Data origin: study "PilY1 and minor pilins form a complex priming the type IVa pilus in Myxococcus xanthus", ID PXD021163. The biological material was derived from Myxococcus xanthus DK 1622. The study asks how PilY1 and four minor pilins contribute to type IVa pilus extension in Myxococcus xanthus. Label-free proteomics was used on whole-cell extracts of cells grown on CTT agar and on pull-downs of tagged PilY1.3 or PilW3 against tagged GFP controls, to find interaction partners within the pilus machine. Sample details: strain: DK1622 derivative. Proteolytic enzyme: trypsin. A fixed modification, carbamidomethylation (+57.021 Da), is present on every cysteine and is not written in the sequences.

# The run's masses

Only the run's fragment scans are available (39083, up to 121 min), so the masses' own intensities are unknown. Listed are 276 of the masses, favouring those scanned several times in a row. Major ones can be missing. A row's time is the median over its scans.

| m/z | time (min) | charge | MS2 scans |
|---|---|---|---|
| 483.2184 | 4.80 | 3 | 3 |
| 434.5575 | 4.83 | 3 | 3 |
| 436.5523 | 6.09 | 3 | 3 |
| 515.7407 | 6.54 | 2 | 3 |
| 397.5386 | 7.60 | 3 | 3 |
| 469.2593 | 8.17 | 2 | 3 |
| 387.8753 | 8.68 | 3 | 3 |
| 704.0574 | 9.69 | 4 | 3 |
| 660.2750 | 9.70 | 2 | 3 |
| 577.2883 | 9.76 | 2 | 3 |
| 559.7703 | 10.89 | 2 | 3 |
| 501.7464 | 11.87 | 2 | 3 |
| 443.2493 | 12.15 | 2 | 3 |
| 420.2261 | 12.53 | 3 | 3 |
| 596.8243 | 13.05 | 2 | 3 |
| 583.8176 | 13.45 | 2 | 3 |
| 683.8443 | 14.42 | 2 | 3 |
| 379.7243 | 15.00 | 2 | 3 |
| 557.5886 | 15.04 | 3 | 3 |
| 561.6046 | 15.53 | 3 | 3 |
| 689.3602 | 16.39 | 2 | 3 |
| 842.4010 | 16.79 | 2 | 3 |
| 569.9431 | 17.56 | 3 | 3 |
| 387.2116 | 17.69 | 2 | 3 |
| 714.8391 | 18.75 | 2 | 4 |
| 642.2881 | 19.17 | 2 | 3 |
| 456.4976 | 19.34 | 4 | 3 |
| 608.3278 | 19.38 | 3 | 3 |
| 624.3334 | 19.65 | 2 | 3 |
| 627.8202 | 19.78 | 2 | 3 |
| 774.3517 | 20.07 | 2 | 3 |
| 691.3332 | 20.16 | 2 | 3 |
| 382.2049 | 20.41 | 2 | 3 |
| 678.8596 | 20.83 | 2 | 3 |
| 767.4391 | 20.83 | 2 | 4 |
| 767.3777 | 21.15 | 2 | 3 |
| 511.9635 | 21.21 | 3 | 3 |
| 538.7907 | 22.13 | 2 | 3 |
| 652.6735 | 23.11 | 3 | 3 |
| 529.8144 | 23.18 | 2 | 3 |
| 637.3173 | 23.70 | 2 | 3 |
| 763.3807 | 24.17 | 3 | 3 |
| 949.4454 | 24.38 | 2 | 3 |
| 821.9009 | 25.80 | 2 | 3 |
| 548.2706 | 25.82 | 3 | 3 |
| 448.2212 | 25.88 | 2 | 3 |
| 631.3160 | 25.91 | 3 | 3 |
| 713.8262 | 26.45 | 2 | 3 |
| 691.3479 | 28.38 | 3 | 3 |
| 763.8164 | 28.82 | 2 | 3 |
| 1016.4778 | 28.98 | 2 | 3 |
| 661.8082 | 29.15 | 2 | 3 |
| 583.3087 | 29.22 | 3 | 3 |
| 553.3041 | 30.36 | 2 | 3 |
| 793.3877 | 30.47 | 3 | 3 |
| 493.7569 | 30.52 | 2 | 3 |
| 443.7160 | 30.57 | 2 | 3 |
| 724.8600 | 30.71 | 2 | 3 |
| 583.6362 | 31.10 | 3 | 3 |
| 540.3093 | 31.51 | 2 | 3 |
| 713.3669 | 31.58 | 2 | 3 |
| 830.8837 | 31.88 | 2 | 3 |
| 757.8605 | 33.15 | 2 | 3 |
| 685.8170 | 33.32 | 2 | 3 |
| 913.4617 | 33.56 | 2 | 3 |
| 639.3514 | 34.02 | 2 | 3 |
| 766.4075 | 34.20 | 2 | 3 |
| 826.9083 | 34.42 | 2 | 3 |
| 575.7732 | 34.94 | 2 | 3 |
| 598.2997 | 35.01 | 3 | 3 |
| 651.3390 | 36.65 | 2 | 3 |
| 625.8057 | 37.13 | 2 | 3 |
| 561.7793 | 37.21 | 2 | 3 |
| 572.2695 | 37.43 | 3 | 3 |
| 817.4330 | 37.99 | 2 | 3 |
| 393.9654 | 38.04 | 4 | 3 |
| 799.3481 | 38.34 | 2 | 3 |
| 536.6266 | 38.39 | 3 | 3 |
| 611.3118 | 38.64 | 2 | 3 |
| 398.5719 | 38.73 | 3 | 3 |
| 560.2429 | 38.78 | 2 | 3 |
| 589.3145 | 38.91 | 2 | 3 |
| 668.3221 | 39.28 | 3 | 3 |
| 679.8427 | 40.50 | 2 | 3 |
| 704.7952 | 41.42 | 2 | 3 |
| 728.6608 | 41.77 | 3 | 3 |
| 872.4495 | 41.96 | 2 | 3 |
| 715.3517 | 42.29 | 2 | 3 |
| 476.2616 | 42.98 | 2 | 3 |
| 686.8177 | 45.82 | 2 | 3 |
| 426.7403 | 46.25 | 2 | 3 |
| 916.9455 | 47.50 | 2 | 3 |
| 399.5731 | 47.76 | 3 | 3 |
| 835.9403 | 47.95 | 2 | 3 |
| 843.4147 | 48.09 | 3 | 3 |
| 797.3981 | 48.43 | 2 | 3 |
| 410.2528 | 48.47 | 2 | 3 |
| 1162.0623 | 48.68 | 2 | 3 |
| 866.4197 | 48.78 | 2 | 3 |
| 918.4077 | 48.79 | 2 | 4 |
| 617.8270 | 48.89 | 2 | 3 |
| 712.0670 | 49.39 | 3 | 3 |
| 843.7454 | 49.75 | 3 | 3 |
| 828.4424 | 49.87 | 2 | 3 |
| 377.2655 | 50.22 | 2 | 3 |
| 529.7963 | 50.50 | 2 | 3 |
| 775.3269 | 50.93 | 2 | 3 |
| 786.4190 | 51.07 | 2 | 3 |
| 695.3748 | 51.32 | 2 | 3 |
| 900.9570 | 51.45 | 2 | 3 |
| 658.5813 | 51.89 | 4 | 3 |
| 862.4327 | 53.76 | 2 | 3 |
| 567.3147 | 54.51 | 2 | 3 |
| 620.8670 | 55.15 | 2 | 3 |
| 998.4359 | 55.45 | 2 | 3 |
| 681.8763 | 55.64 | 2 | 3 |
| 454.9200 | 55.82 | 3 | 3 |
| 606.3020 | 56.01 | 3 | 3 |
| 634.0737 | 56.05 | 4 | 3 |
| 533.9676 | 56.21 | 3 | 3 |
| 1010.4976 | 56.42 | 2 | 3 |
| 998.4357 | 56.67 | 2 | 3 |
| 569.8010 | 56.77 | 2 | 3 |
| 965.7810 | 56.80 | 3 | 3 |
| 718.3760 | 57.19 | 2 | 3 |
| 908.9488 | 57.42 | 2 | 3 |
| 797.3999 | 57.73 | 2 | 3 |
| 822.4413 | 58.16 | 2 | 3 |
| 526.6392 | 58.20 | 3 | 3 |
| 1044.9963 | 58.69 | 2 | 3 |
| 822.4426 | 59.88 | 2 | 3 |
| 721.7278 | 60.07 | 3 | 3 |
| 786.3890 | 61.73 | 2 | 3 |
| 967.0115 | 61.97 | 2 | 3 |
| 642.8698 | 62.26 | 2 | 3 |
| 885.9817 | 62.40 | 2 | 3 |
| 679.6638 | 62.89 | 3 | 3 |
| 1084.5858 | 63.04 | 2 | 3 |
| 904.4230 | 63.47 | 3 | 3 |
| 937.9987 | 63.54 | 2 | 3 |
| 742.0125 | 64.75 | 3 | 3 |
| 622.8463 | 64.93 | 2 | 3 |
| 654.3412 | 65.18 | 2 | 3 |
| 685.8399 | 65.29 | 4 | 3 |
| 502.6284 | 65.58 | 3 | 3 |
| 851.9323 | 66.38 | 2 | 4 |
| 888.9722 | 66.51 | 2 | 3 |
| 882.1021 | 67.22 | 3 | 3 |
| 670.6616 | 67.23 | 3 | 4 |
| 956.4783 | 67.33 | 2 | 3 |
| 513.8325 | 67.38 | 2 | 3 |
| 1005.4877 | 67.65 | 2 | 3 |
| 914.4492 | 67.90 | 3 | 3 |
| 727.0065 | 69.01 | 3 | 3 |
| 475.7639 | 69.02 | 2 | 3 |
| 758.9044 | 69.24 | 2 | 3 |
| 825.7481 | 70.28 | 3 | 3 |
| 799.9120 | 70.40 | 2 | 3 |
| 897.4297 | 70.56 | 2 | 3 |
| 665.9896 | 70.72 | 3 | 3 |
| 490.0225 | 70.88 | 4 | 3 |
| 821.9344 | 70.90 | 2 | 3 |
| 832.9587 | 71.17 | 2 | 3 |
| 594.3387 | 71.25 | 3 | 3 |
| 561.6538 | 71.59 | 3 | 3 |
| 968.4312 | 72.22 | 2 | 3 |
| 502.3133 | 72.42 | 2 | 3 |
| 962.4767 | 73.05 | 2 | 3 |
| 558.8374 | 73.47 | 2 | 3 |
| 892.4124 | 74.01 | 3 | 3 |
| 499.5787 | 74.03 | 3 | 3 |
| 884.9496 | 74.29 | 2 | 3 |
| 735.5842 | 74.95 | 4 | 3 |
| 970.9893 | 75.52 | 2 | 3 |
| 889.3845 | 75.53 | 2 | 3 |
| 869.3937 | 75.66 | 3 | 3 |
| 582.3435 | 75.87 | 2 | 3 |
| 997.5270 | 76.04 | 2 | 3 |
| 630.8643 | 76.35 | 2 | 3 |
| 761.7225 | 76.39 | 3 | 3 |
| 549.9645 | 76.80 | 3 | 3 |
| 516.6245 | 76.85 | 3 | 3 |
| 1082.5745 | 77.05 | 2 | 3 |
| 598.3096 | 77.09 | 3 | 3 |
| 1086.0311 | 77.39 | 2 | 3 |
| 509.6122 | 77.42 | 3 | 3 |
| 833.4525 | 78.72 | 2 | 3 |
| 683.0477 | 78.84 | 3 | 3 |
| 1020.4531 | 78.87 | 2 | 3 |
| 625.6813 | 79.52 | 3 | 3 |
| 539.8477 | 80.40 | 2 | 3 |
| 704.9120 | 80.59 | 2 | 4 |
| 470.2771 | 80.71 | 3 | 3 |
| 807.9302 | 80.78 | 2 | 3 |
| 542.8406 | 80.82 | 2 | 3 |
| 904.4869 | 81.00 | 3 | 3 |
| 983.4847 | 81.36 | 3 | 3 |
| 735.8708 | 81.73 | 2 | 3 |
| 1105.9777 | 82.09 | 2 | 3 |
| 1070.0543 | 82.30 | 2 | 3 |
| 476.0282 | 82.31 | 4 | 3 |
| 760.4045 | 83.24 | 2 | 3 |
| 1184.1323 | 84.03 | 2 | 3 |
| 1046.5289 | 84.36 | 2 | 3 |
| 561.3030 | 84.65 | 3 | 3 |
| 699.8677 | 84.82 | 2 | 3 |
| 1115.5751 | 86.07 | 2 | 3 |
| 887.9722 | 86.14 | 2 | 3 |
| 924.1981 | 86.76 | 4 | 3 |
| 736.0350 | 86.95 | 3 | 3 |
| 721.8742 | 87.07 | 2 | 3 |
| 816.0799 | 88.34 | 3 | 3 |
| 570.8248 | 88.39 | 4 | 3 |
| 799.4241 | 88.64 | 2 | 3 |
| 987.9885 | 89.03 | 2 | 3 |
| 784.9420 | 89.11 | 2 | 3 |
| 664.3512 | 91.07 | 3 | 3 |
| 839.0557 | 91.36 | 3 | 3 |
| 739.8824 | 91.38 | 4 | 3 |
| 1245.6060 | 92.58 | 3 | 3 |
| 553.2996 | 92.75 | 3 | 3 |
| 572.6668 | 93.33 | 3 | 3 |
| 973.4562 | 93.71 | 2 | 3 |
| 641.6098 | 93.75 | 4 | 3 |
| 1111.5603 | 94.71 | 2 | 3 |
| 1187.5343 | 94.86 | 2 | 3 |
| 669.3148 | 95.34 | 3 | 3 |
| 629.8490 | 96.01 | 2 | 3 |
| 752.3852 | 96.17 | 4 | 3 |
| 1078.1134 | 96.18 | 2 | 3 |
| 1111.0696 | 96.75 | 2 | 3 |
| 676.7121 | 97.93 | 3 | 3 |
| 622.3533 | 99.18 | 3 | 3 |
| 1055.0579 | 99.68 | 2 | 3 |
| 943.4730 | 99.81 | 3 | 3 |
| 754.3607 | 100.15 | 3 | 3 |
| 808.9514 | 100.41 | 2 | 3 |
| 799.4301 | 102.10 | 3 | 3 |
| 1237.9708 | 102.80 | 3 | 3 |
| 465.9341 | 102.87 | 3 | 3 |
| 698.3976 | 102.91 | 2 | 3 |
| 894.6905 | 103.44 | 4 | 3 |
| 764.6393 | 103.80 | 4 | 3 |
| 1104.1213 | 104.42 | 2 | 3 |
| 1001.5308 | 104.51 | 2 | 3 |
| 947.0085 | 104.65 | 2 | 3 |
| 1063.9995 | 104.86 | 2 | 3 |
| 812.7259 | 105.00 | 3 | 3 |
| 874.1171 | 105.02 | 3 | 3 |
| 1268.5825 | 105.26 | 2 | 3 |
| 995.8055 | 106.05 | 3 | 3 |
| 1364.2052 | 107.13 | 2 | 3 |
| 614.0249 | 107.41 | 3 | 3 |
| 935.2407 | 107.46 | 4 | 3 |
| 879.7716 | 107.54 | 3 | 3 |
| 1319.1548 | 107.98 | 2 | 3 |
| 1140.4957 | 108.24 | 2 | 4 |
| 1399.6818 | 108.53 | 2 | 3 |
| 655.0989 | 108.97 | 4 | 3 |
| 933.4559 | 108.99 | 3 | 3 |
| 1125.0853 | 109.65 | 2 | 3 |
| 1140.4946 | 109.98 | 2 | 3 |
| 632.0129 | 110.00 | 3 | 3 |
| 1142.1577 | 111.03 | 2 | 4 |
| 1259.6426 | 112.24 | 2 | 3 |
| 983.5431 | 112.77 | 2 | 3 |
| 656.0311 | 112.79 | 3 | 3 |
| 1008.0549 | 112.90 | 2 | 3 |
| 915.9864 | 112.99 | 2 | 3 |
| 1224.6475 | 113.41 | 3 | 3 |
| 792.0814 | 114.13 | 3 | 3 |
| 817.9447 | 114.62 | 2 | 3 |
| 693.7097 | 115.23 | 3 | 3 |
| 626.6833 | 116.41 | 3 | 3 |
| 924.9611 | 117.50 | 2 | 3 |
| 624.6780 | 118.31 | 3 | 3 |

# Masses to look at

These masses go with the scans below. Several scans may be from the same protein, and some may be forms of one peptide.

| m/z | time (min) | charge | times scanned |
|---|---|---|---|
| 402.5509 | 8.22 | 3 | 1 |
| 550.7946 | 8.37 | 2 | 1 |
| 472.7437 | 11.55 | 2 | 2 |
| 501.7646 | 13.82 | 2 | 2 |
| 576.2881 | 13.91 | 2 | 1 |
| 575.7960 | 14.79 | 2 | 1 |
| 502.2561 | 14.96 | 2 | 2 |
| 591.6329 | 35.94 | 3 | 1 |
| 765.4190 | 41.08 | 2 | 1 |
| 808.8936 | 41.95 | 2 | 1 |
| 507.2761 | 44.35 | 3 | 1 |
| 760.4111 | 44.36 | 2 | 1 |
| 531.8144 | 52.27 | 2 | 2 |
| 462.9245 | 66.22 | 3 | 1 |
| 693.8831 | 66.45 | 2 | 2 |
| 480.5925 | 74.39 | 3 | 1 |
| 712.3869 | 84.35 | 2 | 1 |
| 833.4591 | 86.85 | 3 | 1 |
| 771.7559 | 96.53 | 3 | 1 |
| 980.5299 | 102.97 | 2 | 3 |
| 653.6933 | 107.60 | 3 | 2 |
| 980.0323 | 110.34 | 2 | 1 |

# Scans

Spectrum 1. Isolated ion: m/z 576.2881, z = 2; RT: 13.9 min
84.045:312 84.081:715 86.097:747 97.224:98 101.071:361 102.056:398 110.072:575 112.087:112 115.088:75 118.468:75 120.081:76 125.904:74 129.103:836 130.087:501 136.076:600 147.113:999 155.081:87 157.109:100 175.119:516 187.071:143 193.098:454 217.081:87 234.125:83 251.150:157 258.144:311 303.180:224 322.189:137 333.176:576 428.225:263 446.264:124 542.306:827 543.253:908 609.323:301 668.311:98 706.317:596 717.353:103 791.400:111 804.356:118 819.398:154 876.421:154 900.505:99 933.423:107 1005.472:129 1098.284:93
Interpretation: RAAEN[Deamidated]YLGEK
Chance of being right: 0.99
Competing matches: none close
Protein: Chaperone protein DnaK (dnaK, Q1D7I0)
Fragment annotation: 84.045: immonium E-H2O | 84.081: immonium K-NH3 | 86.097: immonium L/I | 102.056: immonium E | 112.087: immonium R-NH3 | 129.103: y1-H2O | 130.087: y1-NH3 | 136.076: immonium Y | 147.113: y1 | 187.071: internal GE | 258.144: y2-H2O | 333.176: y3 | 428.225: b4 | 446.264: y4 | 543.253: b5 | 609.323: y5 | 706.317: b6 | 791.400: a7 | 819.398: b7 | 876.421: b8 | 1005.472: b9

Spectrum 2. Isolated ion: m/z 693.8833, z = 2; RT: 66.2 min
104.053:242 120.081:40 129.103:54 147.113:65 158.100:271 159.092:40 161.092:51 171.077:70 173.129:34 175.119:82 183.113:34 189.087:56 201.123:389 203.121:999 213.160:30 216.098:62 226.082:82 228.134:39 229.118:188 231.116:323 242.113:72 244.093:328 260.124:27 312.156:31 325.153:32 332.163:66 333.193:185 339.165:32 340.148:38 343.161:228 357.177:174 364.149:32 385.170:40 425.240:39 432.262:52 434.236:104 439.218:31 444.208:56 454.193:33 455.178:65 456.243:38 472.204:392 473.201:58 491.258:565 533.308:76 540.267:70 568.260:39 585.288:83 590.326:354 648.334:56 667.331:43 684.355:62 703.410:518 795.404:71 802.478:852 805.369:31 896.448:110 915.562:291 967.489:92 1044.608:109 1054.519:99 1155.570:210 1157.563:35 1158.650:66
Interpretation: DLNEIVLVGGTTR
Chance of being right: 0.99
Competing matches: none close
Protein: Chaperone protein DnaK (dnaK, Q1D7I0)
Fragment annotation: 175.119: y1 | 201.123: a2 | 213.160: internal IV | 216.098: internal GGT | 226.082: internal NE-H2O | 228.134: internal LN | 229.118: b2 | 242.113: internal GTT-H2O | 244.093: internal NE | 260.124: internal GTT | 325.153: b3-H2O | 339.165: internal LNE-H2O | 343.161: b3 | 357.177: internal LNE | 434.236: y4 | 444.208: a4 | 454.193: b4-H2O | 455.178: b4-NH3 | 456.243: internal NEIV | 472.204: b4 | 491.258: y5 | 568.260: b5-NH3 | 585.288: b5 | 590.326: y6 | 667.331: b6-NH3 | 684.355: b6 | 703.410: y7 | 802.478: y8 | 915.562: y9 | 1044.608: y10 | 1158.650: y11
Probable second peptide in the scan: MVTSATFDTVWK (2+), giving 147.113: y1 | 231.116: b2 | 332.163: b3 | 333.193: y2 | 432.262: y3 | 533.308: y4 | 648.334: y5 | 795.404: y6 | 896.448: y7 | 967.489: y8 | 1054.519: y9 | 1155.570: y10

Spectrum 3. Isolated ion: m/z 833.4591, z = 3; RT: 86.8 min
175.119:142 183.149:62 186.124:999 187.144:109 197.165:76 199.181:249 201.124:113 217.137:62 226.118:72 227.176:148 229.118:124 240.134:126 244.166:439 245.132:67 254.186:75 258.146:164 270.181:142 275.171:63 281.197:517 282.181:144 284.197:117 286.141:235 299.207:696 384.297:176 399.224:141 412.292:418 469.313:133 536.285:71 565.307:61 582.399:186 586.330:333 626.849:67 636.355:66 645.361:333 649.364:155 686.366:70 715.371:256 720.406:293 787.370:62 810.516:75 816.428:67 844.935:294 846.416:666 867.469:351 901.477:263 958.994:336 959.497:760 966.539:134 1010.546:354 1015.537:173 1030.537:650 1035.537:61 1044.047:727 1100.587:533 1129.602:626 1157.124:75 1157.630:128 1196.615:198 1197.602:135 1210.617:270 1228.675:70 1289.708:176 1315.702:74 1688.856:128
Interpretation: GKIIGIDLGTTNSVVAIMEGREPK
Chance of being right: 0.99
Competing matches: none close
Protein: Chaperone protein DnaK (dnaK, Q1D7I0)
Fragment annotation: 186.124: b2 | 199.181: internal II-CO | 201.124: internal ID-CO | 217.137: internal IM-CO | 227.176: internal II | 229.118: internal ID | 244.166: y2 | 245.132: internal IM | 270.181: internal VVA | 281.197: b3-H2O | 282.181: b3-NH3 | 284.197: internal IIG | 286.141: internal GID | 299.207: b3 | 384.297: a4 | 399.224: internal IGID | 412.292: b4 | 469.313: b5 | 565.307: y10^2+ | 582.399: b6 | 586.330: y5 | 626.849: b13-H2O^2+ | 715.371: y6 | 810.516: b8 | 816.428: y15^2+ | 844.935: y16^2+ | 846.416: y7 | 901.477: y17^2+ | 958.994: y18^2+ | 959.497: y8 | 1015.537: y19^2+ | 1030.537: y9 | 1035.537: y20-NH3^2+ | 1044.047: y20^2+ | 1100.587: y21^2+ | 1129.602: y10 | 1157.124: y22^2+ | 1157.630: y22^2+ isotope | 1228.675: y11 | 1315.702: y12 | 1688.856: y16

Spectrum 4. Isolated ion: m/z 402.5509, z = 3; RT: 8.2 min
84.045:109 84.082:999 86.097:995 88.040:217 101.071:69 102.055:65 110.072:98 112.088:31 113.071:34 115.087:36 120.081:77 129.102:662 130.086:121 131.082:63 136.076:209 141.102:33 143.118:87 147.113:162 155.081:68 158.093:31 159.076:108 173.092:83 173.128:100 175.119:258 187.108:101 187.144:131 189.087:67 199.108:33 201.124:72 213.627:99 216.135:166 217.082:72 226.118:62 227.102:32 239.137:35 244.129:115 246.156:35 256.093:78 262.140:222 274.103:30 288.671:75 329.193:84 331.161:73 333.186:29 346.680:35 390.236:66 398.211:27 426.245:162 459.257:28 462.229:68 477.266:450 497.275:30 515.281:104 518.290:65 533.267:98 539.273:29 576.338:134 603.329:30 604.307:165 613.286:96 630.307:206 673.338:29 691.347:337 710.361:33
Interpretation: KDTGLDVSKDK
Chance of being right: 0.99
Competing matches: none close
Protein: Chaperone protein DnaK (dnaK, Q1D7I0)
Fragment annotation: 84.082: immonium K-NH3 | 86.097: immonium L/I | 88.040: immonium D | 129.102: y1-H2O | 130.086: y1-NH3 | 147.113: y1 | 173.092: b3^2+ | 187.108: y3-NH3^2+ | 216.135: a2 | 226.118: b2-H2O | 227.102: b2-NH3 | 239.137: y4^2+ | 244.129: b2 | 256.093: internal DTG-H2O | 262.140: y2 | 274.103: internal DTG | 288.671: y5^2+ | 331.161: internal SKD | 390.236: y3 | 459.257: y4-H2O | 477.266: y4 | 497.275: b5-H2O | 515.281: b5 | 539.273: y10^2+ | 576.338: y5 | 613.286: b6-NH3 | 630.307: b6

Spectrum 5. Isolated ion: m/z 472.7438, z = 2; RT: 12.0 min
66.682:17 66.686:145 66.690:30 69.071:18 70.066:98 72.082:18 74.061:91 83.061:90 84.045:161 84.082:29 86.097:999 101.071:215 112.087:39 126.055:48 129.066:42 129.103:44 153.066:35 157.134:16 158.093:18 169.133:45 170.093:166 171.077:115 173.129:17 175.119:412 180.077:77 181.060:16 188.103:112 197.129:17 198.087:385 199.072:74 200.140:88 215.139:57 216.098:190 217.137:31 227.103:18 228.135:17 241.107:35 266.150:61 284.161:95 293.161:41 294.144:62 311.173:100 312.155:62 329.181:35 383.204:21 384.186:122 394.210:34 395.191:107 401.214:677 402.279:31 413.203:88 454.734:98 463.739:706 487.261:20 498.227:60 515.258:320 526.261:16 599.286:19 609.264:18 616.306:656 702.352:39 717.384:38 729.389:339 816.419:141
Interpretation: QSITNPER
Chance of being right: 0.99
Competing matches: none close
Protein: Chaperone protein DnaK (dnaK, Q1D7I0)
Fragment annotation: 70.066: immonium P | 74.061: immonium T | 84.045: immonium E-H2O | 86.097: immonium L/I | 101.071: a1 | 112.087: immonium R-NH3 | 158.093: y1-NH3 | 175.119: y1 | 188.103: a2 | 197.129: internal IT-H2O | 198.087: b2-H2O | 199.072: b2-NH3 | 215.139: internal IT | 216.098: b2 | 227.103: internal PE | 311.173: b3-H2O | 312.155: b3-NH3 | 329.181: b3 | 383.204: y3-H2O | 384.186: y3-NH3 | 401.214: y3 | 413.203: b4-NH3 | 463.739: p-H2O^2+ | 498.227: y4-NH3 | 515.258: y4 | 526.261: b5-H2O | 616.306: y5 | 729.389: y6 | 816.419: y7

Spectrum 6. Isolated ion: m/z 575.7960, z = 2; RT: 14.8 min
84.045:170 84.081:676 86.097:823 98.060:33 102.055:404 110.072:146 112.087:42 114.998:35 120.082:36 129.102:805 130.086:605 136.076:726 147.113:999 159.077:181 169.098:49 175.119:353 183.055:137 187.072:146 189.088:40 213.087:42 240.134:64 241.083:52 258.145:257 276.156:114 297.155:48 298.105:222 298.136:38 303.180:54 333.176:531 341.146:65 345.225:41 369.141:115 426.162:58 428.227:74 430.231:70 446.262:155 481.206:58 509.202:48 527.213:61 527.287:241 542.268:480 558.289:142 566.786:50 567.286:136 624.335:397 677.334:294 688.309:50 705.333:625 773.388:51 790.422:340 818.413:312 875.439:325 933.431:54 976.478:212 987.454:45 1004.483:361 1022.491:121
Compared with scan 1, the neutral mass is about 0.98 Da lighter. Recurring here: scan 1's b4, y1, y3 and y4. Shifted by that mass: scan 1's b5 to 542.268, b6 to 705.333, b7 to 818.413, b8 to 875.439, b9 to 1004.483.
Interpretation: RAAENYLGEK
Chance of being right: 0.99
Competing matches: none close
Protein: Chaperone protein DnaK (dnaK, Q1D7I0)
Fragment annotation: 84.045: immonium E-H2O | 84.081: immonium K-NH3 | 86.097: immonium L/I | 102.055: immonium E | 112.087: immonium R-NH3 | 129.102: y1-H2O | 130.086: y1-NH3 | 136.076: immonium Y | 147.113: y1 | 159.077: internal GE-CO | 187.072: internal GE | 258.145: y2-H2O | 276.156: y2 | 333.176: y3 | 428.227: b4 | 446.262: y4 | 542.268: b5 | 566.786: p-H2O^2+ | 567.286: p-NH3^2+ | 677.334: a6 | 688.309: b6-NH3 | 705.333: b6 | 790.422: a7 | 818.413: b7 | 875.439: b8 | 976.478: y9-H2O | 987.454: b9-NH3 | 1004.483: b9

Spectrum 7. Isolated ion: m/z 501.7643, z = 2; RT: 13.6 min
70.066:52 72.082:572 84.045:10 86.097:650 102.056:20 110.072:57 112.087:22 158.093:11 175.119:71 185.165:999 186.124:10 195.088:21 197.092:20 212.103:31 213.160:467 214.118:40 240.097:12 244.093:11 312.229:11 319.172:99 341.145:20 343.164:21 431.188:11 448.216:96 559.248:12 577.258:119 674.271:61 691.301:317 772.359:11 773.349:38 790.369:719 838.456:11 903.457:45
Interpretation: VIVNEEGSR
Chance of being right: 0.99
Competing matches: none close
Protein: Chaperone protein DnaK (dnaK, Q1D7I0)
Fragment annotation: 72.082: immonium V | 84.045: immonium E-H2O | 86.097: immonium L/I | 102.056: immonium E | 112.087: immonium R-NH3 | 158.093: y1-NH3 | 175.119: y1 | 185.165: a2 | 186.124: internal VN-CO | 213.160: b2 | 214.118: internal VN | 244.093: internal NE | 312.229: b3 | 319.172: y3 | 343.164: internal VNE | 431.188: y4-NH3 | 448.216: y4 | 559.248: y5-H2O | 577.258: y5 | 674.271: y6-NH3 | 691.301: y6 | 772.359: y7-H2O | 773.349: y7-NH3 | 790.369: y7 | 903.457: y8

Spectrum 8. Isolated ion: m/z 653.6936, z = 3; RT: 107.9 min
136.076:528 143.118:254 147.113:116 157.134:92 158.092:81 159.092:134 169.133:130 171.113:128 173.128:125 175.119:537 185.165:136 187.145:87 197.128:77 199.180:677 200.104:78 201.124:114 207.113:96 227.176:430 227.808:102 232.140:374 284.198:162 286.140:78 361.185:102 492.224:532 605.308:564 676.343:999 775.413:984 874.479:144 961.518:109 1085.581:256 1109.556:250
Interpretation: IIGIDLGTTNSVVAIMEGR
Chance of being right: 0.99
Competing matches: none close
Protein: Chaperone protein DnaK (dnaK, Q1D7I0)
Fragment annotation: 143.118: internal IG-CO | 158.092: y1-NH3 | 171.113: internal IG | 175.119: y1 | 199.180: a2 | 227.176: b2 | 232.140: y2 | 284.198: b3 | 286.140: internal GID | 361.185: y3 | 492.224: y4 | 605.308: y5 | 676.343: y6 | 775.413: y7 | 874.479: y8 | 961.518: y9 | 1085.581: b11

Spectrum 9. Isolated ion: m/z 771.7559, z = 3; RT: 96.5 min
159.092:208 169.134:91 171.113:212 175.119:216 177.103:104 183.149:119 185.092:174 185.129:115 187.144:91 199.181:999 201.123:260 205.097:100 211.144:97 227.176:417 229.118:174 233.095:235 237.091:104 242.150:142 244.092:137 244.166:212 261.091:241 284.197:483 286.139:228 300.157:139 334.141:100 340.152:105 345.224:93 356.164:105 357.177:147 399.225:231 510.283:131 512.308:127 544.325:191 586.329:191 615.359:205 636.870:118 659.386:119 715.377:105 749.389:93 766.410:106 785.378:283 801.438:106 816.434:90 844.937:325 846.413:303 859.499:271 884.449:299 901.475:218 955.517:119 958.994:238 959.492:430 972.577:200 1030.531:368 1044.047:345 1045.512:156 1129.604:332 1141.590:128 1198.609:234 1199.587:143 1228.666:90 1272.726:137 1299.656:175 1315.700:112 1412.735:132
Relative to scan 3, this peptide measures about 185.11 Da lighter. Shared peaks include that scan's y10, y11, y12, y15^2+, y16^2+, y17^2+, y18^2+ and y20^2+. Moved by the same mass: that scan's b4 to 227.176 (b2 here), b5 to 284.197 (b3 here).
Interpretation: IIGIDLGTTNSVVAIMEGREPK
Chance of being right: 0.99
Competing matches: none close
Protein: Chaperone protein DnaK (dnaK, Q1D7I0)
Fragment annotation: 171.113: internal IG | 185.129: internal AI | 199.181: a2 | 201.123: internal ID-CO | 227.176: b2 | 229.118: internal ID | 244.166: y2 | 284.197: b3 | 286.139: internal GID | 399.225: internal IGID | 512.308: b5 | 586.329: y5 | 715.377: y6 | 816.434: y15^2+ | 844.937: y16^2+ | 846.413: y7 | 901.475: y17^2+ | 958.994: y18^2+ | 959.492: y8 | 1030.531: y9 | 1044.047: y20^2+ | 1129.604: y10 | 1228.666: y11 | 1315.700: y12 | 1412.735: y13-NH3
Probable second peptide in the scan: EMLQDIAVLTGGTVVSEDLGHK (3+), giving 261.091: b2 | 785.378: y7 | 884.449: y8 | 1141.590: y11 | 1198.609: y12 | 1299.656: y13

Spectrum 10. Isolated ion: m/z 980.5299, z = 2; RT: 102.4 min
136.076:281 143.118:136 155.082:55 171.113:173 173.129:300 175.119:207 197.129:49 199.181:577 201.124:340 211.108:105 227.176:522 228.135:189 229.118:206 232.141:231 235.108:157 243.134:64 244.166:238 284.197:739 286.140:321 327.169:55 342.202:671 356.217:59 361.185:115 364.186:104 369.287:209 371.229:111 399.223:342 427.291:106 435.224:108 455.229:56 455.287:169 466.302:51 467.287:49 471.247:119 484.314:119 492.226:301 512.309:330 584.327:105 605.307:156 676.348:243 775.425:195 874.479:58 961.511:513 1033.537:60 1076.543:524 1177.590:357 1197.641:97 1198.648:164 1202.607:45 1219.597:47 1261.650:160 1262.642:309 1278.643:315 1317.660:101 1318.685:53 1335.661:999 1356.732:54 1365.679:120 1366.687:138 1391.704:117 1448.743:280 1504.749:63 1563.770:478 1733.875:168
Compared with scan 8, this peptide measures about 0.99 Da heavier. Shared peaks include scan 8's y1, y2, y3, y4, y5, y6, y8 and y9.
Interpretation: IIGIDLGTTN[Deamidated]SVVAIMEGR
Chance of being right: 0.99
Competing matches: none close
Protein: Chaperone protein DnaK (dnaK, Q1D7I0)
Fragment annotation: 143.118: internal IG-CO | 171.113: internal IG | 175.119: y1 | 199.181: a2 | 201.124: internal ID-CO | 227.176: b2 | 229.118: internal ID | 232.141: y2 | 284.197: b3 | 286.140: internal GID | 342.202: internal IDL | 361.185: y3 | 399.223: internal IGID | 484.314: a5 | 492.226: y4 | 512.309: b5 | 605.307: y5 | 676.348: y6 | 874.479: y8 | 961.511: y9 | 1076.543: y10 | 1177.590: y11 | 1278.643: y12 | 1317.660: y13-H2O | 1335.661: y13 | 1448.743: y14 | 1563.770: y15 | 1733.875: y17

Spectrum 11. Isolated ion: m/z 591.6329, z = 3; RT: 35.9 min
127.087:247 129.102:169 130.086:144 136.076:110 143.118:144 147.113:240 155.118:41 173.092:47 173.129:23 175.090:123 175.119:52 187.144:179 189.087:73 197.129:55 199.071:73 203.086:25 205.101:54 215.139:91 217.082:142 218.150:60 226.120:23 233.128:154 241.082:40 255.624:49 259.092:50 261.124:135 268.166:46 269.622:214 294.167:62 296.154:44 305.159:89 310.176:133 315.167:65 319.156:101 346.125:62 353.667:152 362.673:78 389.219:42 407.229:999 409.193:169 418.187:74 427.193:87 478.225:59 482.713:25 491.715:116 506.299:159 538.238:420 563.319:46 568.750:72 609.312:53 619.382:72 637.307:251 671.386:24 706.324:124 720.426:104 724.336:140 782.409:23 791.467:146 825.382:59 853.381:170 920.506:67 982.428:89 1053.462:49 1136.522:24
Interpretation: RHDEVSEEATLVPYK
Chance of being right: 0.99
Competing matches: none close
Protein: Chaperone protein DnaK (dnaK, Q1D7I0)
Fragment annotation: 129.102: y1-H2O | 130.086: y1-NH3 | 136.076: immonium Y | 147.113: y1 | 173.092: internal AT | 187.144: internal TL-CO | 189.087: internal SE-CO | 197.129: internal VP | 199.071: internal SE-H2O | 205.101: b3^2+ | 215.139: internal TL | 217.082: internal SE | 233.128: internal PY-CO | 241.082: internal EE-H2O | 259.092: internal EE | 261.124: internal PY | 269.622: b4^2+ | 294.167: b2 | 310.176: y2 | 319.156: b5^2+ | 346.125: internal SEE | 353.667: b6-H2O^2+ | 362.673: b6^2+ | 389.219: y3-H2O | 407.229: y3 | 409.193: b3 | 418.187: b7-H2O^2+ | 427.193: b7^2+ | 482.713: b8-H2O^2+ | 491.715: b8^2+ | 506.299: y4 | 538.238: b4 | 568.750: b10-H2O^2+ | 609.312: a5 | 619.382: y5 | 637.307: b5 | 706.324: b6-H2O | 720.426: y6 | 724.336: b6 | 791.467: y7 | 825.382: a7 | 853.381: b7 | 920.506: y8 | 982.428: b8 | 1053.462: b9

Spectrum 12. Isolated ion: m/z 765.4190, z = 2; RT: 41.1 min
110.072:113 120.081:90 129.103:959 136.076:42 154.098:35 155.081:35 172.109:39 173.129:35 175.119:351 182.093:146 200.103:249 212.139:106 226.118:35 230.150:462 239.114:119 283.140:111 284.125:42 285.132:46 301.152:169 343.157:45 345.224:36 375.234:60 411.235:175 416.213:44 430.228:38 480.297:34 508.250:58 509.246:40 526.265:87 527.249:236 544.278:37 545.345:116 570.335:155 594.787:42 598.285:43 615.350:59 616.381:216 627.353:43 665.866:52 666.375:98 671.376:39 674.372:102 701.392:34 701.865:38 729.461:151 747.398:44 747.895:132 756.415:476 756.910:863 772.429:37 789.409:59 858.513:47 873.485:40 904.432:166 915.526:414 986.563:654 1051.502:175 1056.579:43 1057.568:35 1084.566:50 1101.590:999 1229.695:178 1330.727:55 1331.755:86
Interpretation: QATKDAGEIAGLTVR
Chance of being right: 0.99
Competing matches: none close
Protein: Chaperone protein DnaK (dnaK, Q1D7I0)
Fragment annotation: 172.109: a2 | 175.119: y1 | 182.093: b2-H2O | 200.103: b2 | 212.139: internal TK-H2O | 230.150: internal TK | 283.140: b3-H2O | 284.125: b3-NH3 | 301.152: b3 | 375.234: y3 | 411.235: b4-H2O | 416.213: internal ATKD | 526.265: b5-H2O | 527.249: b5-NH3 | 544.278: b5 | 545.345: y5 | 598.285: b6-NH3 | 615.350: y12^2+ | 616.381: y6 | 665.866: y13^2+ | 701.392: y14^2+ | 729.461: y7 | 756.415: p-H2O^2+ | 756.910: p-NH3^2+ | 858.513: y8 | 915.526: y9 | 986.563: y10 | 1084.566: y11-NH3 | 1101.590: y11 | 1229.695: y12 | 1330.727: y13

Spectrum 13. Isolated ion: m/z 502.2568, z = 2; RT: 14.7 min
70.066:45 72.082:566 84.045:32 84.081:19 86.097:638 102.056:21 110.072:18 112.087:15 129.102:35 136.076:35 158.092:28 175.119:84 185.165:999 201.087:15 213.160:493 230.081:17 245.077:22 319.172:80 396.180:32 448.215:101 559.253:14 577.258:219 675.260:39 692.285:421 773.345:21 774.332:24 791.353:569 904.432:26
Compared with scan 7, the neutral mass is about 0.99 Da heavier. Shared peaks include that scan's b2, y1, y3, y4 and y5. Moved by the same mass: that scan's y6 to 692.285, y7 to 791.353, y8 to 904.432.
Interpretation: VIVN[Deamidated]EEGSR
Chance of being right: 0.99
Competing matches: none close
Protein: Chaperone protein DnaK (dnaK, Q1D7I0)
Fragment annotation: 72.082: immonium V | 84.045: immonium E-H2O | 86.097: immonium L/I | 102.056: immonium E | 112.087: immonium R-NH3 | 158.092: y1-NH3 | 175.119: y1 | 185.165: a2 | 213.160: b2 | 245.077: internal N[Deamidated]E | 319.172: y3 | 396.180: y7^2+ | 448.215: y4 | 559.253: y5-H2O | 577.258: y5 | 675.260: y6-NH3 | 692.285: y6 | 773.345: y7-H2O | 774.332: y7-NH3 | 791.353: y7 | 904.432: y8

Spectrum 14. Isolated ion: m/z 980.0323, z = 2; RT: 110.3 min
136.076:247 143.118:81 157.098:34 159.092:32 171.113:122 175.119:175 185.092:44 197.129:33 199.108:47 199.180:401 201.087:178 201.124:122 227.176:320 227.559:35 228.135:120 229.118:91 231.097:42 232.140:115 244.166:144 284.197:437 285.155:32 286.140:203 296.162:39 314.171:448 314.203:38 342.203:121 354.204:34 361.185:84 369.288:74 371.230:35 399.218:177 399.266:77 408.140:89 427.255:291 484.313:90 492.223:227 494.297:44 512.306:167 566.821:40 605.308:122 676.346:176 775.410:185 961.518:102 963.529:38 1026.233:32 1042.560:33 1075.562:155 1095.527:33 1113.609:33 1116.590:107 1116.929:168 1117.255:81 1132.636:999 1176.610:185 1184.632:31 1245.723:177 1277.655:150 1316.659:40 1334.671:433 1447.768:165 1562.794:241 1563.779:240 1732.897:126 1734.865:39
The same neutral mass as scan 8, in a different charge state, but 2 min later. Recurring here: that scan's y1, y2, y3, y4, y5, y6, y7 and y9.
Interpretation: IIGIDLGTTNSVVAIMEGR
Chance of being right: 0.99
Competing matches: none close
Protein: Chaperone protein DnaK (dnaK, Q1D7I0)
Fragment annotation: 143.118: internal IG-CO | 171.113: internal IG | 175.119: y1 | 199.180: a2 | 201.124: internal ID-CO | 227.176: b2 | 229.118: internal ID | 232.140: y2 | 284.197: b3 | 286.140: internal GID | 342.203: internal IDL | 361.185: y3 | 484.313: a5 | 492.223: y4 | 494.297: b5-H2O | 512.306: b5 | 605.308: y5 | 676.346: y6 | 775.410: y7 | 961.518: y9 | 1075.562: y10 | 1176.610: y11 | 1277.655: y12 | 1316.659: y13-H2O | 1334.671: y13 | 1447.768: y14 | 1562.794: y15 | 1732.897: y17

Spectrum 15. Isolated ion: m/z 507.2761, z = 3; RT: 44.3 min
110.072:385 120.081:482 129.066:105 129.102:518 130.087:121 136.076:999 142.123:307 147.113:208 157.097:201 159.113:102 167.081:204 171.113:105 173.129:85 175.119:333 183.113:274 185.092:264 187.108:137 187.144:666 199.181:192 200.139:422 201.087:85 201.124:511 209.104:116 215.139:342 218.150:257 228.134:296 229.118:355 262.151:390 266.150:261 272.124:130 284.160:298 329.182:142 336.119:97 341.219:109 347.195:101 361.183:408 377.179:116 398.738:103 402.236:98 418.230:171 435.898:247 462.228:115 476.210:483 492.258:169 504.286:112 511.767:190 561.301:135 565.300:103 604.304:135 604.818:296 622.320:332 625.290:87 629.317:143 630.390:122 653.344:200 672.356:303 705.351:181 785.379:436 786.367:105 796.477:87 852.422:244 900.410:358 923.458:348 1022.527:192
Interpretation: ITPSVVAFTKDGER
Chance of being right: 0.99
Competing matches: none close
Protein: Chaperone protein DnaK (dnaK, Q1D7I0)
Fragment annotation: 120.081: immonium F | 175.119: y1 | 187.144: a2 | 215.139: b2 | 266.150: internal PSV-H2O | 284.160: internal PSV | 361.183: y3 | 435.898: y12^3+ | 476.210: y4 | 511.767: y9^2+ | 561.301: y10^2+ | 604.304: y5 | 604.818: y11^2+ | 653.344: y12^2+ | 705.351: y6 | 852.422: y7 | 923.458: y8 | 1022.527: y9

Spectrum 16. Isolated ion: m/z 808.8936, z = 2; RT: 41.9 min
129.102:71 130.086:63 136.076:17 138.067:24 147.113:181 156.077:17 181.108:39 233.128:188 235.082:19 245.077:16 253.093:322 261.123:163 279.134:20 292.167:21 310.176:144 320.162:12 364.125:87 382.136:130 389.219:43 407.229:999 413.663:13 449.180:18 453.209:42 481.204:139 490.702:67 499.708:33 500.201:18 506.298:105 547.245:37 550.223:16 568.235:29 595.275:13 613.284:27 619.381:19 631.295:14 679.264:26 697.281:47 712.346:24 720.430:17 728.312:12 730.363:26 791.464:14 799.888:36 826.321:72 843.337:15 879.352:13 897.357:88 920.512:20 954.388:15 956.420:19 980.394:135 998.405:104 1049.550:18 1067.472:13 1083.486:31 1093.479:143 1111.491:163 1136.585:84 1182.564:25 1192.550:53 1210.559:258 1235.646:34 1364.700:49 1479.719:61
Compared with scan 11, this peptide measures about 156.10 Da lighter. Shared peaks include that scan's y1, y2, y3, y4, y5, y6, y7 and y8. Moved by the same mass: scan 11's b3 to 253.093 (b2 here), b4 to 382.136 (b3 here), b5 to 481.204 (b4 here), b6 to 568.235 (b5 here), b7 to 697.281 (b6 here).
Interpretation: HDEVSEEATLVPYK
Chance of being right: 0.99
Competing matches: none close
Protein: Chaperone protein DnaK (dnaK, Q1D7I0)
Fragment annotation: 129.102: y1-H2O | 130.086: y1-NH3 | 136.076: immonium Y | 147.113: y1 | 233.128: internal PY-CO | 235.082: b2-H2O | 245.077: internal DE | 253.093: b2 | 261.123: internal PY | 292.167: y2-H2O | 310.176: y2 | 364.125: b3-H2O | 382.136: b3 | 389.219: y3-H2O | 407.229: y3 | 413.663: b7^2+ | 449.180: b8^2+ | 453.209: a4 | 481.204: b4 | 490.702: b9-H2O^2+ | 499.708: b9^2+ | 506.298: y4 | 547.245: b10-H2O^2+ | 550.223: b5-H2O | 568.235: b5 | 619.381: y5 | 679.264: b6-H2O | 697.281: b6 | 720.430: y6 | 791.464: y7 | 799.888: p-H2O^2+ | 826.321: b7 | 879.352: b8-H2O | 897.357: b8 | 920.512: y8 | 980.394: b9-H2O | 998.405: b9 | 1049.550: y9 | 1093.479: b10-H2O | 1111.491: b10 | 1136.585: y10 | 1182.564: a11 | 1192.550: b11-H2O | 1210.559: b11 | 1235.646: y11 | 1364.700: y12 | 1479.719: y13

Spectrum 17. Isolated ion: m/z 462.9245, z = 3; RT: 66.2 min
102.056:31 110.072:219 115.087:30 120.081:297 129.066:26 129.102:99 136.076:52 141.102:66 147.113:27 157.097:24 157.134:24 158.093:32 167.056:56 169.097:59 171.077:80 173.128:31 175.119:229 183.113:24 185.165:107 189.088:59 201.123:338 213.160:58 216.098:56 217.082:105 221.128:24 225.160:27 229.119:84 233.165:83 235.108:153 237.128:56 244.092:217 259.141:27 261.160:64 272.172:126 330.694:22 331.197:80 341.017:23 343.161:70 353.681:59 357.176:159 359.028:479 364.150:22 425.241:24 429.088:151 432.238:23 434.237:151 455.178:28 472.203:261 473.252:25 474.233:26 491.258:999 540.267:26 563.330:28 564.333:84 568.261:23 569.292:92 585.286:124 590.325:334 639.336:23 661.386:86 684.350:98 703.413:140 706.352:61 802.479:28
Same neutral mass as scan 2, at another charge and at about the same time. Shared peaks include scan 2's b5, b6, y1, y4, y5, y6, y7 and y8.
Interpretation: DLNEIVLVGGTTR
Chance of being right: 0.99
Competing matches: none close
Protein: Chaperone protein DnaK (dnaK, Q1D7I0)
Fragment annotation: 102.056: immonium E | 129.102: internal VG-CO | 157.097: internal VG | 158.093: y1-NH3 | 175.119: y1 | 185.165: internal IV-CO | 201.123: a2 | 213.160: internal IV | 216.098: internal GGT | 229.119: b2 | 237.128: y5-H2O^2+ | 244.092: internal NE | 259.141: y2-NH3 | 343.161: b3 | 357.176: internal LNE | 434.237: y4 | 455.178: b4-NH3 | 472.203: b4 | 473.252: y5-H2O | 474.233: y5-NH3 | 491.258: y5 | 568.261: b5-NH3 | 585.286: b5 | 590.325: y6 | 684.350: b6 | 703.413: y7 | 802.479: y8

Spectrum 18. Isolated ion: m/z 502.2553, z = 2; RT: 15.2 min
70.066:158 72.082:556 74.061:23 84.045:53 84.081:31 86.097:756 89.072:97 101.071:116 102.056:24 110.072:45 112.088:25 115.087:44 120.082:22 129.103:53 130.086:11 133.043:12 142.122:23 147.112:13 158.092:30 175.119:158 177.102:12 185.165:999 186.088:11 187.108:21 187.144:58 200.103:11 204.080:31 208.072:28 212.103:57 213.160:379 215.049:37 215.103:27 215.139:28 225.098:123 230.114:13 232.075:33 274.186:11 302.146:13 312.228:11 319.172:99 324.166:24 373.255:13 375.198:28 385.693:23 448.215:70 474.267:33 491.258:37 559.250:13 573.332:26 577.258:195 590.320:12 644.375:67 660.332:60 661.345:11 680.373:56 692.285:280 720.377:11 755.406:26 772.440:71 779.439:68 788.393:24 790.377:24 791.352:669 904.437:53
The same precursor as scan 13. The peaks in common include scan 13's b2, y1, y3, y4, y5, y6, y7 and y8.
Interpretation: VIVN[Deamidated]EEGSR
Chance of being right: 0.99
Competing matches: none close
Protein: Chaperone protein DnaK (dnaK, Q1D7I0)
Fragment annotation: 72.082: immonium V | 84.045: immonium E-H2O | 86.097: immonium L/I | 102.056: immonium E | 112.088: immonium R-NH3 | 158.092: y1-NH3 | 175.119: y1 | 185.165: a2 | 187.108: internal VN[Deamidated]-CO | 213.160: b2 | 215.103: internal VN[Deamidated] | 302.146: y3-NH3 | 312.228: b3 | 319.172: y3 | 448.215: y4 | 559.250: y5-H2O | 577.258: y5 | 692.285: y6 | 791.352: y7 | 904.437: y8

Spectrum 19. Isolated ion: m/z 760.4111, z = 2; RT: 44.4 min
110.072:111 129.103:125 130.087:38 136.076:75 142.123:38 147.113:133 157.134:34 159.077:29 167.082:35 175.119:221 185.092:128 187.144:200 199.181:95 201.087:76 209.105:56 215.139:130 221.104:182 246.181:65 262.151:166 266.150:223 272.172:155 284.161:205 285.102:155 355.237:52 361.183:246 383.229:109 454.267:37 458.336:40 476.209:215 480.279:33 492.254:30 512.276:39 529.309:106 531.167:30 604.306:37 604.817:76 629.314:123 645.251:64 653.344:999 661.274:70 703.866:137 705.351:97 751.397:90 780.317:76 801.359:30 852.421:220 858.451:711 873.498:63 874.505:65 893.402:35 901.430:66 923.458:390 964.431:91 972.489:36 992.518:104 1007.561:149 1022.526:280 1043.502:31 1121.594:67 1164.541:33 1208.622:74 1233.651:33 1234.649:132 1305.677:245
Same neutral mass as scan 15, at another charge and at about the same time. Recurring here: that scan's y4, y5, y6, y7, y8, y9, y11^2+ and y12^2+.
Interpretation: ITPSVVAFTKDGER
Chance of being right: 0.99
Competing matches: none close
Protein: Chaperone protein DnaK (dnaK, Q1D7I0)
Fragment annotation: 167.082: internal PS-H2O | 175.119: y1 | 185.092: internal PS | 187.144: a2 | 215.139: b2 | 266.150: internal PSV-H2O | 284.161: internal PSV | 361.183: y3 | 383.229: internal PSVV | 454.267: internal PSVVA | 476.209: y4 | 480.279: b5-H2O | 604.306: y5 | 604.817: y11^2+ | 653.344: y12^2+ | 703.866: y13^2+ | 705.351: y6 | 751.397: p-H2O^2+ | 852.421: y7 | 923.458: y8 | 1022.526: y9 | 1121.594: y10 | 1208.622: y11 | 1305.677: y12

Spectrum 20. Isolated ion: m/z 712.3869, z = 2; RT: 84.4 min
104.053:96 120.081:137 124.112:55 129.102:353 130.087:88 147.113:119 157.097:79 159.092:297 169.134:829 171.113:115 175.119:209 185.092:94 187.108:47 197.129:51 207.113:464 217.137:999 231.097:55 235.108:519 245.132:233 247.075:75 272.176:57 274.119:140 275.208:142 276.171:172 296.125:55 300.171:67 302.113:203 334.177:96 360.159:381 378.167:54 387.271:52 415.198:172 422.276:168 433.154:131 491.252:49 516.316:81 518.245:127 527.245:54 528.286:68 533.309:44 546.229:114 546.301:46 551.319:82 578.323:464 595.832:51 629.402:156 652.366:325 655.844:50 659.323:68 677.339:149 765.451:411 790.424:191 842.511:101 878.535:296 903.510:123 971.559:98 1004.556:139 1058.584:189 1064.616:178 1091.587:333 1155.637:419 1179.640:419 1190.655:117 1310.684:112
Interpretation: IMDWLITEFKK
Chance of being right: 0.99
Competing matches: none close
Protein: Chaperone protein DnaK (dnaK, Q1D7I0)
Fragment annotation: 104.053: immonium M | 120.081: immonium F | 129.102: y1-H2O | 130.087: y1-NH3 | 147.113: y1 | 159.092: immonium W | 217.137: a2 | 231.097: internal TE | 245.132: b2 | 247.075: internal MD | 272.176: internal WL-CO | 274.119: internal DW-CO | 275.208: y2 | 276.171: internal FK | 300.171: internal WL | 302.113: internal DW | 360.159: b3 | 378.167: internal TEF | 415.198: internal DWL | 422.276: y3 | 433.154: internal MDW | 491.252: internal ITEF | 528.286: internal DWLI | 533.309: y4-H2O | 551.319: y4 | 652.366: y5 | 655.844: y10^2+ | 659.323: b5 | 765.451: y6 | 878.535: y7 | 1064.616: y8 | 1179.640: y9 | 1310.684: y10
Probable second peptide in the scan: LGVPSENVLEVLR (2+), giving 171.113: b2 | 175.119: y1 | 387.271: y3 | 516.316: y4 | 629.402: y5 | 842.511: y7 | 971.559: y8 | 1058.584: y9 | 1155.637: y10

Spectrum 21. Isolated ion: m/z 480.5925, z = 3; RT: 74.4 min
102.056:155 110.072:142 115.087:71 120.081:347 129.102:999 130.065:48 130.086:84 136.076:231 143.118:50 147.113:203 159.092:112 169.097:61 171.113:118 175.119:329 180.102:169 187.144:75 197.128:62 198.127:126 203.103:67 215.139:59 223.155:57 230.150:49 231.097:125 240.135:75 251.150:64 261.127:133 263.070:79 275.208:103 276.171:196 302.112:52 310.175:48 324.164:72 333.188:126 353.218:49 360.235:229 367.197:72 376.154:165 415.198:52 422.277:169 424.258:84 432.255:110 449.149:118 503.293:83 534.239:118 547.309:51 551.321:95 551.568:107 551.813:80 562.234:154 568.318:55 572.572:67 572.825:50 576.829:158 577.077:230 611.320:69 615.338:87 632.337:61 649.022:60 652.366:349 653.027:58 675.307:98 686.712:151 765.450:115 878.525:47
Relative to scan 20, this peptide measures about 16.00 Da heavier. Recurring here: that scan's y1, y2, y3, y4, y5 and y6. Shifted by that mass: that scan's b2 to 261.127, b3 to 376.154.
Interpretation: IM[Oxidation]DWLITEFKK
Chance of being right: 0.99
Competing matches: none close
Protein: Chaperone protein DnaK (dnaK, Q1D7I0)
Fragment annotation: 102.056: immonium E | 120.081: immonium F | 129.102: y1-H2O | 130.086: y1-NH3 | 147.113: y1 | 159.092: immonium W | 197.128: b2-CH4SO | 261.127: b2 | 275.208: y2 | 376.154: b3 | 415.198: internal DWL | 422.277: y3 | 449.149: internal M[Oxidation]DW | 534.239: a4 | 551.321: y4 | 562.234: b4 | 611.320: b5-CH4SO | 652.366: y5 | 765.450: y6

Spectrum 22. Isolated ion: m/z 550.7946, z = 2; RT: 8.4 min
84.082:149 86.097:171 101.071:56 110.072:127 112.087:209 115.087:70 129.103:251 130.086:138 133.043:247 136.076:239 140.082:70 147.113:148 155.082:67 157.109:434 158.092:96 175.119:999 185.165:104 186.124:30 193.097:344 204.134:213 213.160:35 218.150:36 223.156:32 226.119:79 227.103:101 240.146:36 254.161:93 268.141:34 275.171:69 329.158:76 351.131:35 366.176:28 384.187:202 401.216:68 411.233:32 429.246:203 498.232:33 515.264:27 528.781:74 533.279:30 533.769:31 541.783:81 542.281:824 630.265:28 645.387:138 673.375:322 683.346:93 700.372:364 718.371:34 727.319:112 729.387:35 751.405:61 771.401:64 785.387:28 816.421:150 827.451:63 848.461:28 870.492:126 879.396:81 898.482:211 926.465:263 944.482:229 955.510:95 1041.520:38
Against scan 5, this peptide measures about 156.10 Da heavier. Recurring here: that scan's y1, y3, y4, y6 and y7.
Interpretation: RQSITNPER
Chance of being right: 0.99
Competing matches: none close
Protein: Chaperone protein DnaK (dnaK, Q1D7I0)
Fragment annotation: 86.097: immonium L/I | 101.071: immonium Q | 112.087: immonium R-NH3 | 157.109: y1-H2O | 158.092: y1-NH3 | 175.119: y1 | 227.103: internal PE | 268.141: b2-NH3 | 384.187: y3-NH3 | 401.216: y3 | 498.232: y4-NH3 | 515.264: y4 | 541.783: p-H2O^2+ | 542.281: p-NH3^2+ | 683.346: b6-NH3 | 700.372: b6 | 729.387: y6 | 816.421: y7 | 926.465: b8 | 944.482: y8
Probable second peptide in the scan: RPPPPGAPGAGK (2+), giving 147.113: y1 | 204.134: y2 | 254.161: b2 | 275.171: y3 | 429.246: y5 | 673.375: b7 | 751.405: y9 | 827.451: b9 | 848.461: y10 | 955.510: b11

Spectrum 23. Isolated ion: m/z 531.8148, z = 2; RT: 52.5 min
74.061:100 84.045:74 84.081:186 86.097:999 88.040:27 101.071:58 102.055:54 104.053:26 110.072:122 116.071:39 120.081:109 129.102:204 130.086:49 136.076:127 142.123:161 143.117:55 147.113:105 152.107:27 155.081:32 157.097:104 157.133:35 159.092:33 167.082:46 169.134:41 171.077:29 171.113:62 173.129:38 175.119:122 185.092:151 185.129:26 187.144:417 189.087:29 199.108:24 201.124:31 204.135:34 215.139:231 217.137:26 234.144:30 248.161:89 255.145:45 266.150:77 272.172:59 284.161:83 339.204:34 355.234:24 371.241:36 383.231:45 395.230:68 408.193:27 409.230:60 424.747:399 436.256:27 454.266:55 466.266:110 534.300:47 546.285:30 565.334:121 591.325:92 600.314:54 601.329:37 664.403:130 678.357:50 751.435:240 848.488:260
Compared with scan 15, the neutral mass is about 457.19 Da lighter. Recurring here: that scan's b2. Moved by the same mass: scan 15's y5 to 147.113 (y1 here), y6 to 248.161 (y2 here), y7 to 395.230 (y3 here), y8 to 466.266 (y4 here), y9 to 565.334 (y5 here).
Interpretation: ITPSVVAFTK
Chance of being right: 0.99
Competing matches: none close
Protein: Chaperone protein DnaK (dnaK, Q1D7I0)
Fragment annotation: 74.061: immonium T | 84.081: immonium K-NH3 | 86.097: immonium L/I | 120.081: immonium F | 129.102: y1-H2O | 130.086: y1-NH3 | 143.117: internal VA-CO | 147.113: y1 | 157.097: internal PS-CO | 167.082: internal PS-H2O | 171.113: internal VA | 185.092: internal PS | 187.144: a2 | 199.108: internal TP | 215.139: b2 | 248.161: y2 | 266.150: internal PSV-H2O | 284.161: internal PSV | 383.231: internal PSVV | 395.230: y3 | 424.747: y8^2+ | 454.266: internal PSVVA | 466.266: y4 | 565.334: y5 | 664.403: y6 | 751.435: y7 | 848.488: y8

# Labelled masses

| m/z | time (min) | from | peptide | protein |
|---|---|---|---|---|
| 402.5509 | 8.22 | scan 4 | KDTGLDVSKDK | dnaK |
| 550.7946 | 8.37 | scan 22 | RQSITNPER | dnaK |
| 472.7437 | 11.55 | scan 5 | QSITNPER | dnaK |
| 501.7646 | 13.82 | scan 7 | VIVNEEGSR | dnaK |
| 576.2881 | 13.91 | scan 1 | RAAEN[Deamidated]YLGEK | dnaK |
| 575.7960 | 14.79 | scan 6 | RAAENYLGEK | dnaK |
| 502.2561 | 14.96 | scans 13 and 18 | VIVN[Deamidated]EEGSR | dnaK |
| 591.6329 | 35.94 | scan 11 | RHDEVSEEATLVPYK | dnaK |
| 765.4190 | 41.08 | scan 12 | QATKDAGEIAGLTVR | dnaK |
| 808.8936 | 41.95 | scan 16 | HDEVSEEATLVPYK | dnaK |
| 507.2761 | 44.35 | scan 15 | ITPSVVAFTKDGER | dnaK |
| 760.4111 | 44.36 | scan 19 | ITPSVVAFTKDGER | dnaK |
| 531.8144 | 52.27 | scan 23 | ITPSVVAFTK | dnaK |
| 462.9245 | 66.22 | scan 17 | DLNEIVLVGGTTR | dnaK |
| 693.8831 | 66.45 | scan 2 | DLNEIVLVGGTTR | dnaK |
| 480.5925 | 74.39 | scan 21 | IM[Oxidation]DWLITEFKK | dnaK |
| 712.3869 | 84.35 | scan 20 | IMDWLITEFKK | dnaK |
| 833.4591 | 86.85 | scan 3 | GKIIGIDLGTTNSVVAIMEGREPK | dnaK |
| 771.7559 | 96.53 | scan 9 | IIGIDLGTTNSVVAIMEGREPK | dnaK |
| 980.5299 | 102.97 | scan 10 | IIGIDLGTTN[Deamidated]SVVAIMEGR | dnaK |
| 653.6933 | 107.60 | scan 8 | IIGIDLGTTNSVVAIMEGR | dnaK |
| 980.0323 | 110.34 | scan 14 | IIGIDLGTTNSVVAIMEGR | dnaK |

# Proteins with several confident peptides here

- Scans 1, 2, 3, 4, 5, 6, 7, 8, 9, 10, 11, 12, 13, 14, 15, 16, 17, 18, 19, 20, 21, 22 and 23: 15 peptides of Chaperone protein DnaK (dnaK, Q1D7I0). These scans cover residues 2-48, 56-64, 76-90, 123-132, 150-164, 229-249 and 326-338 of its 636 residues.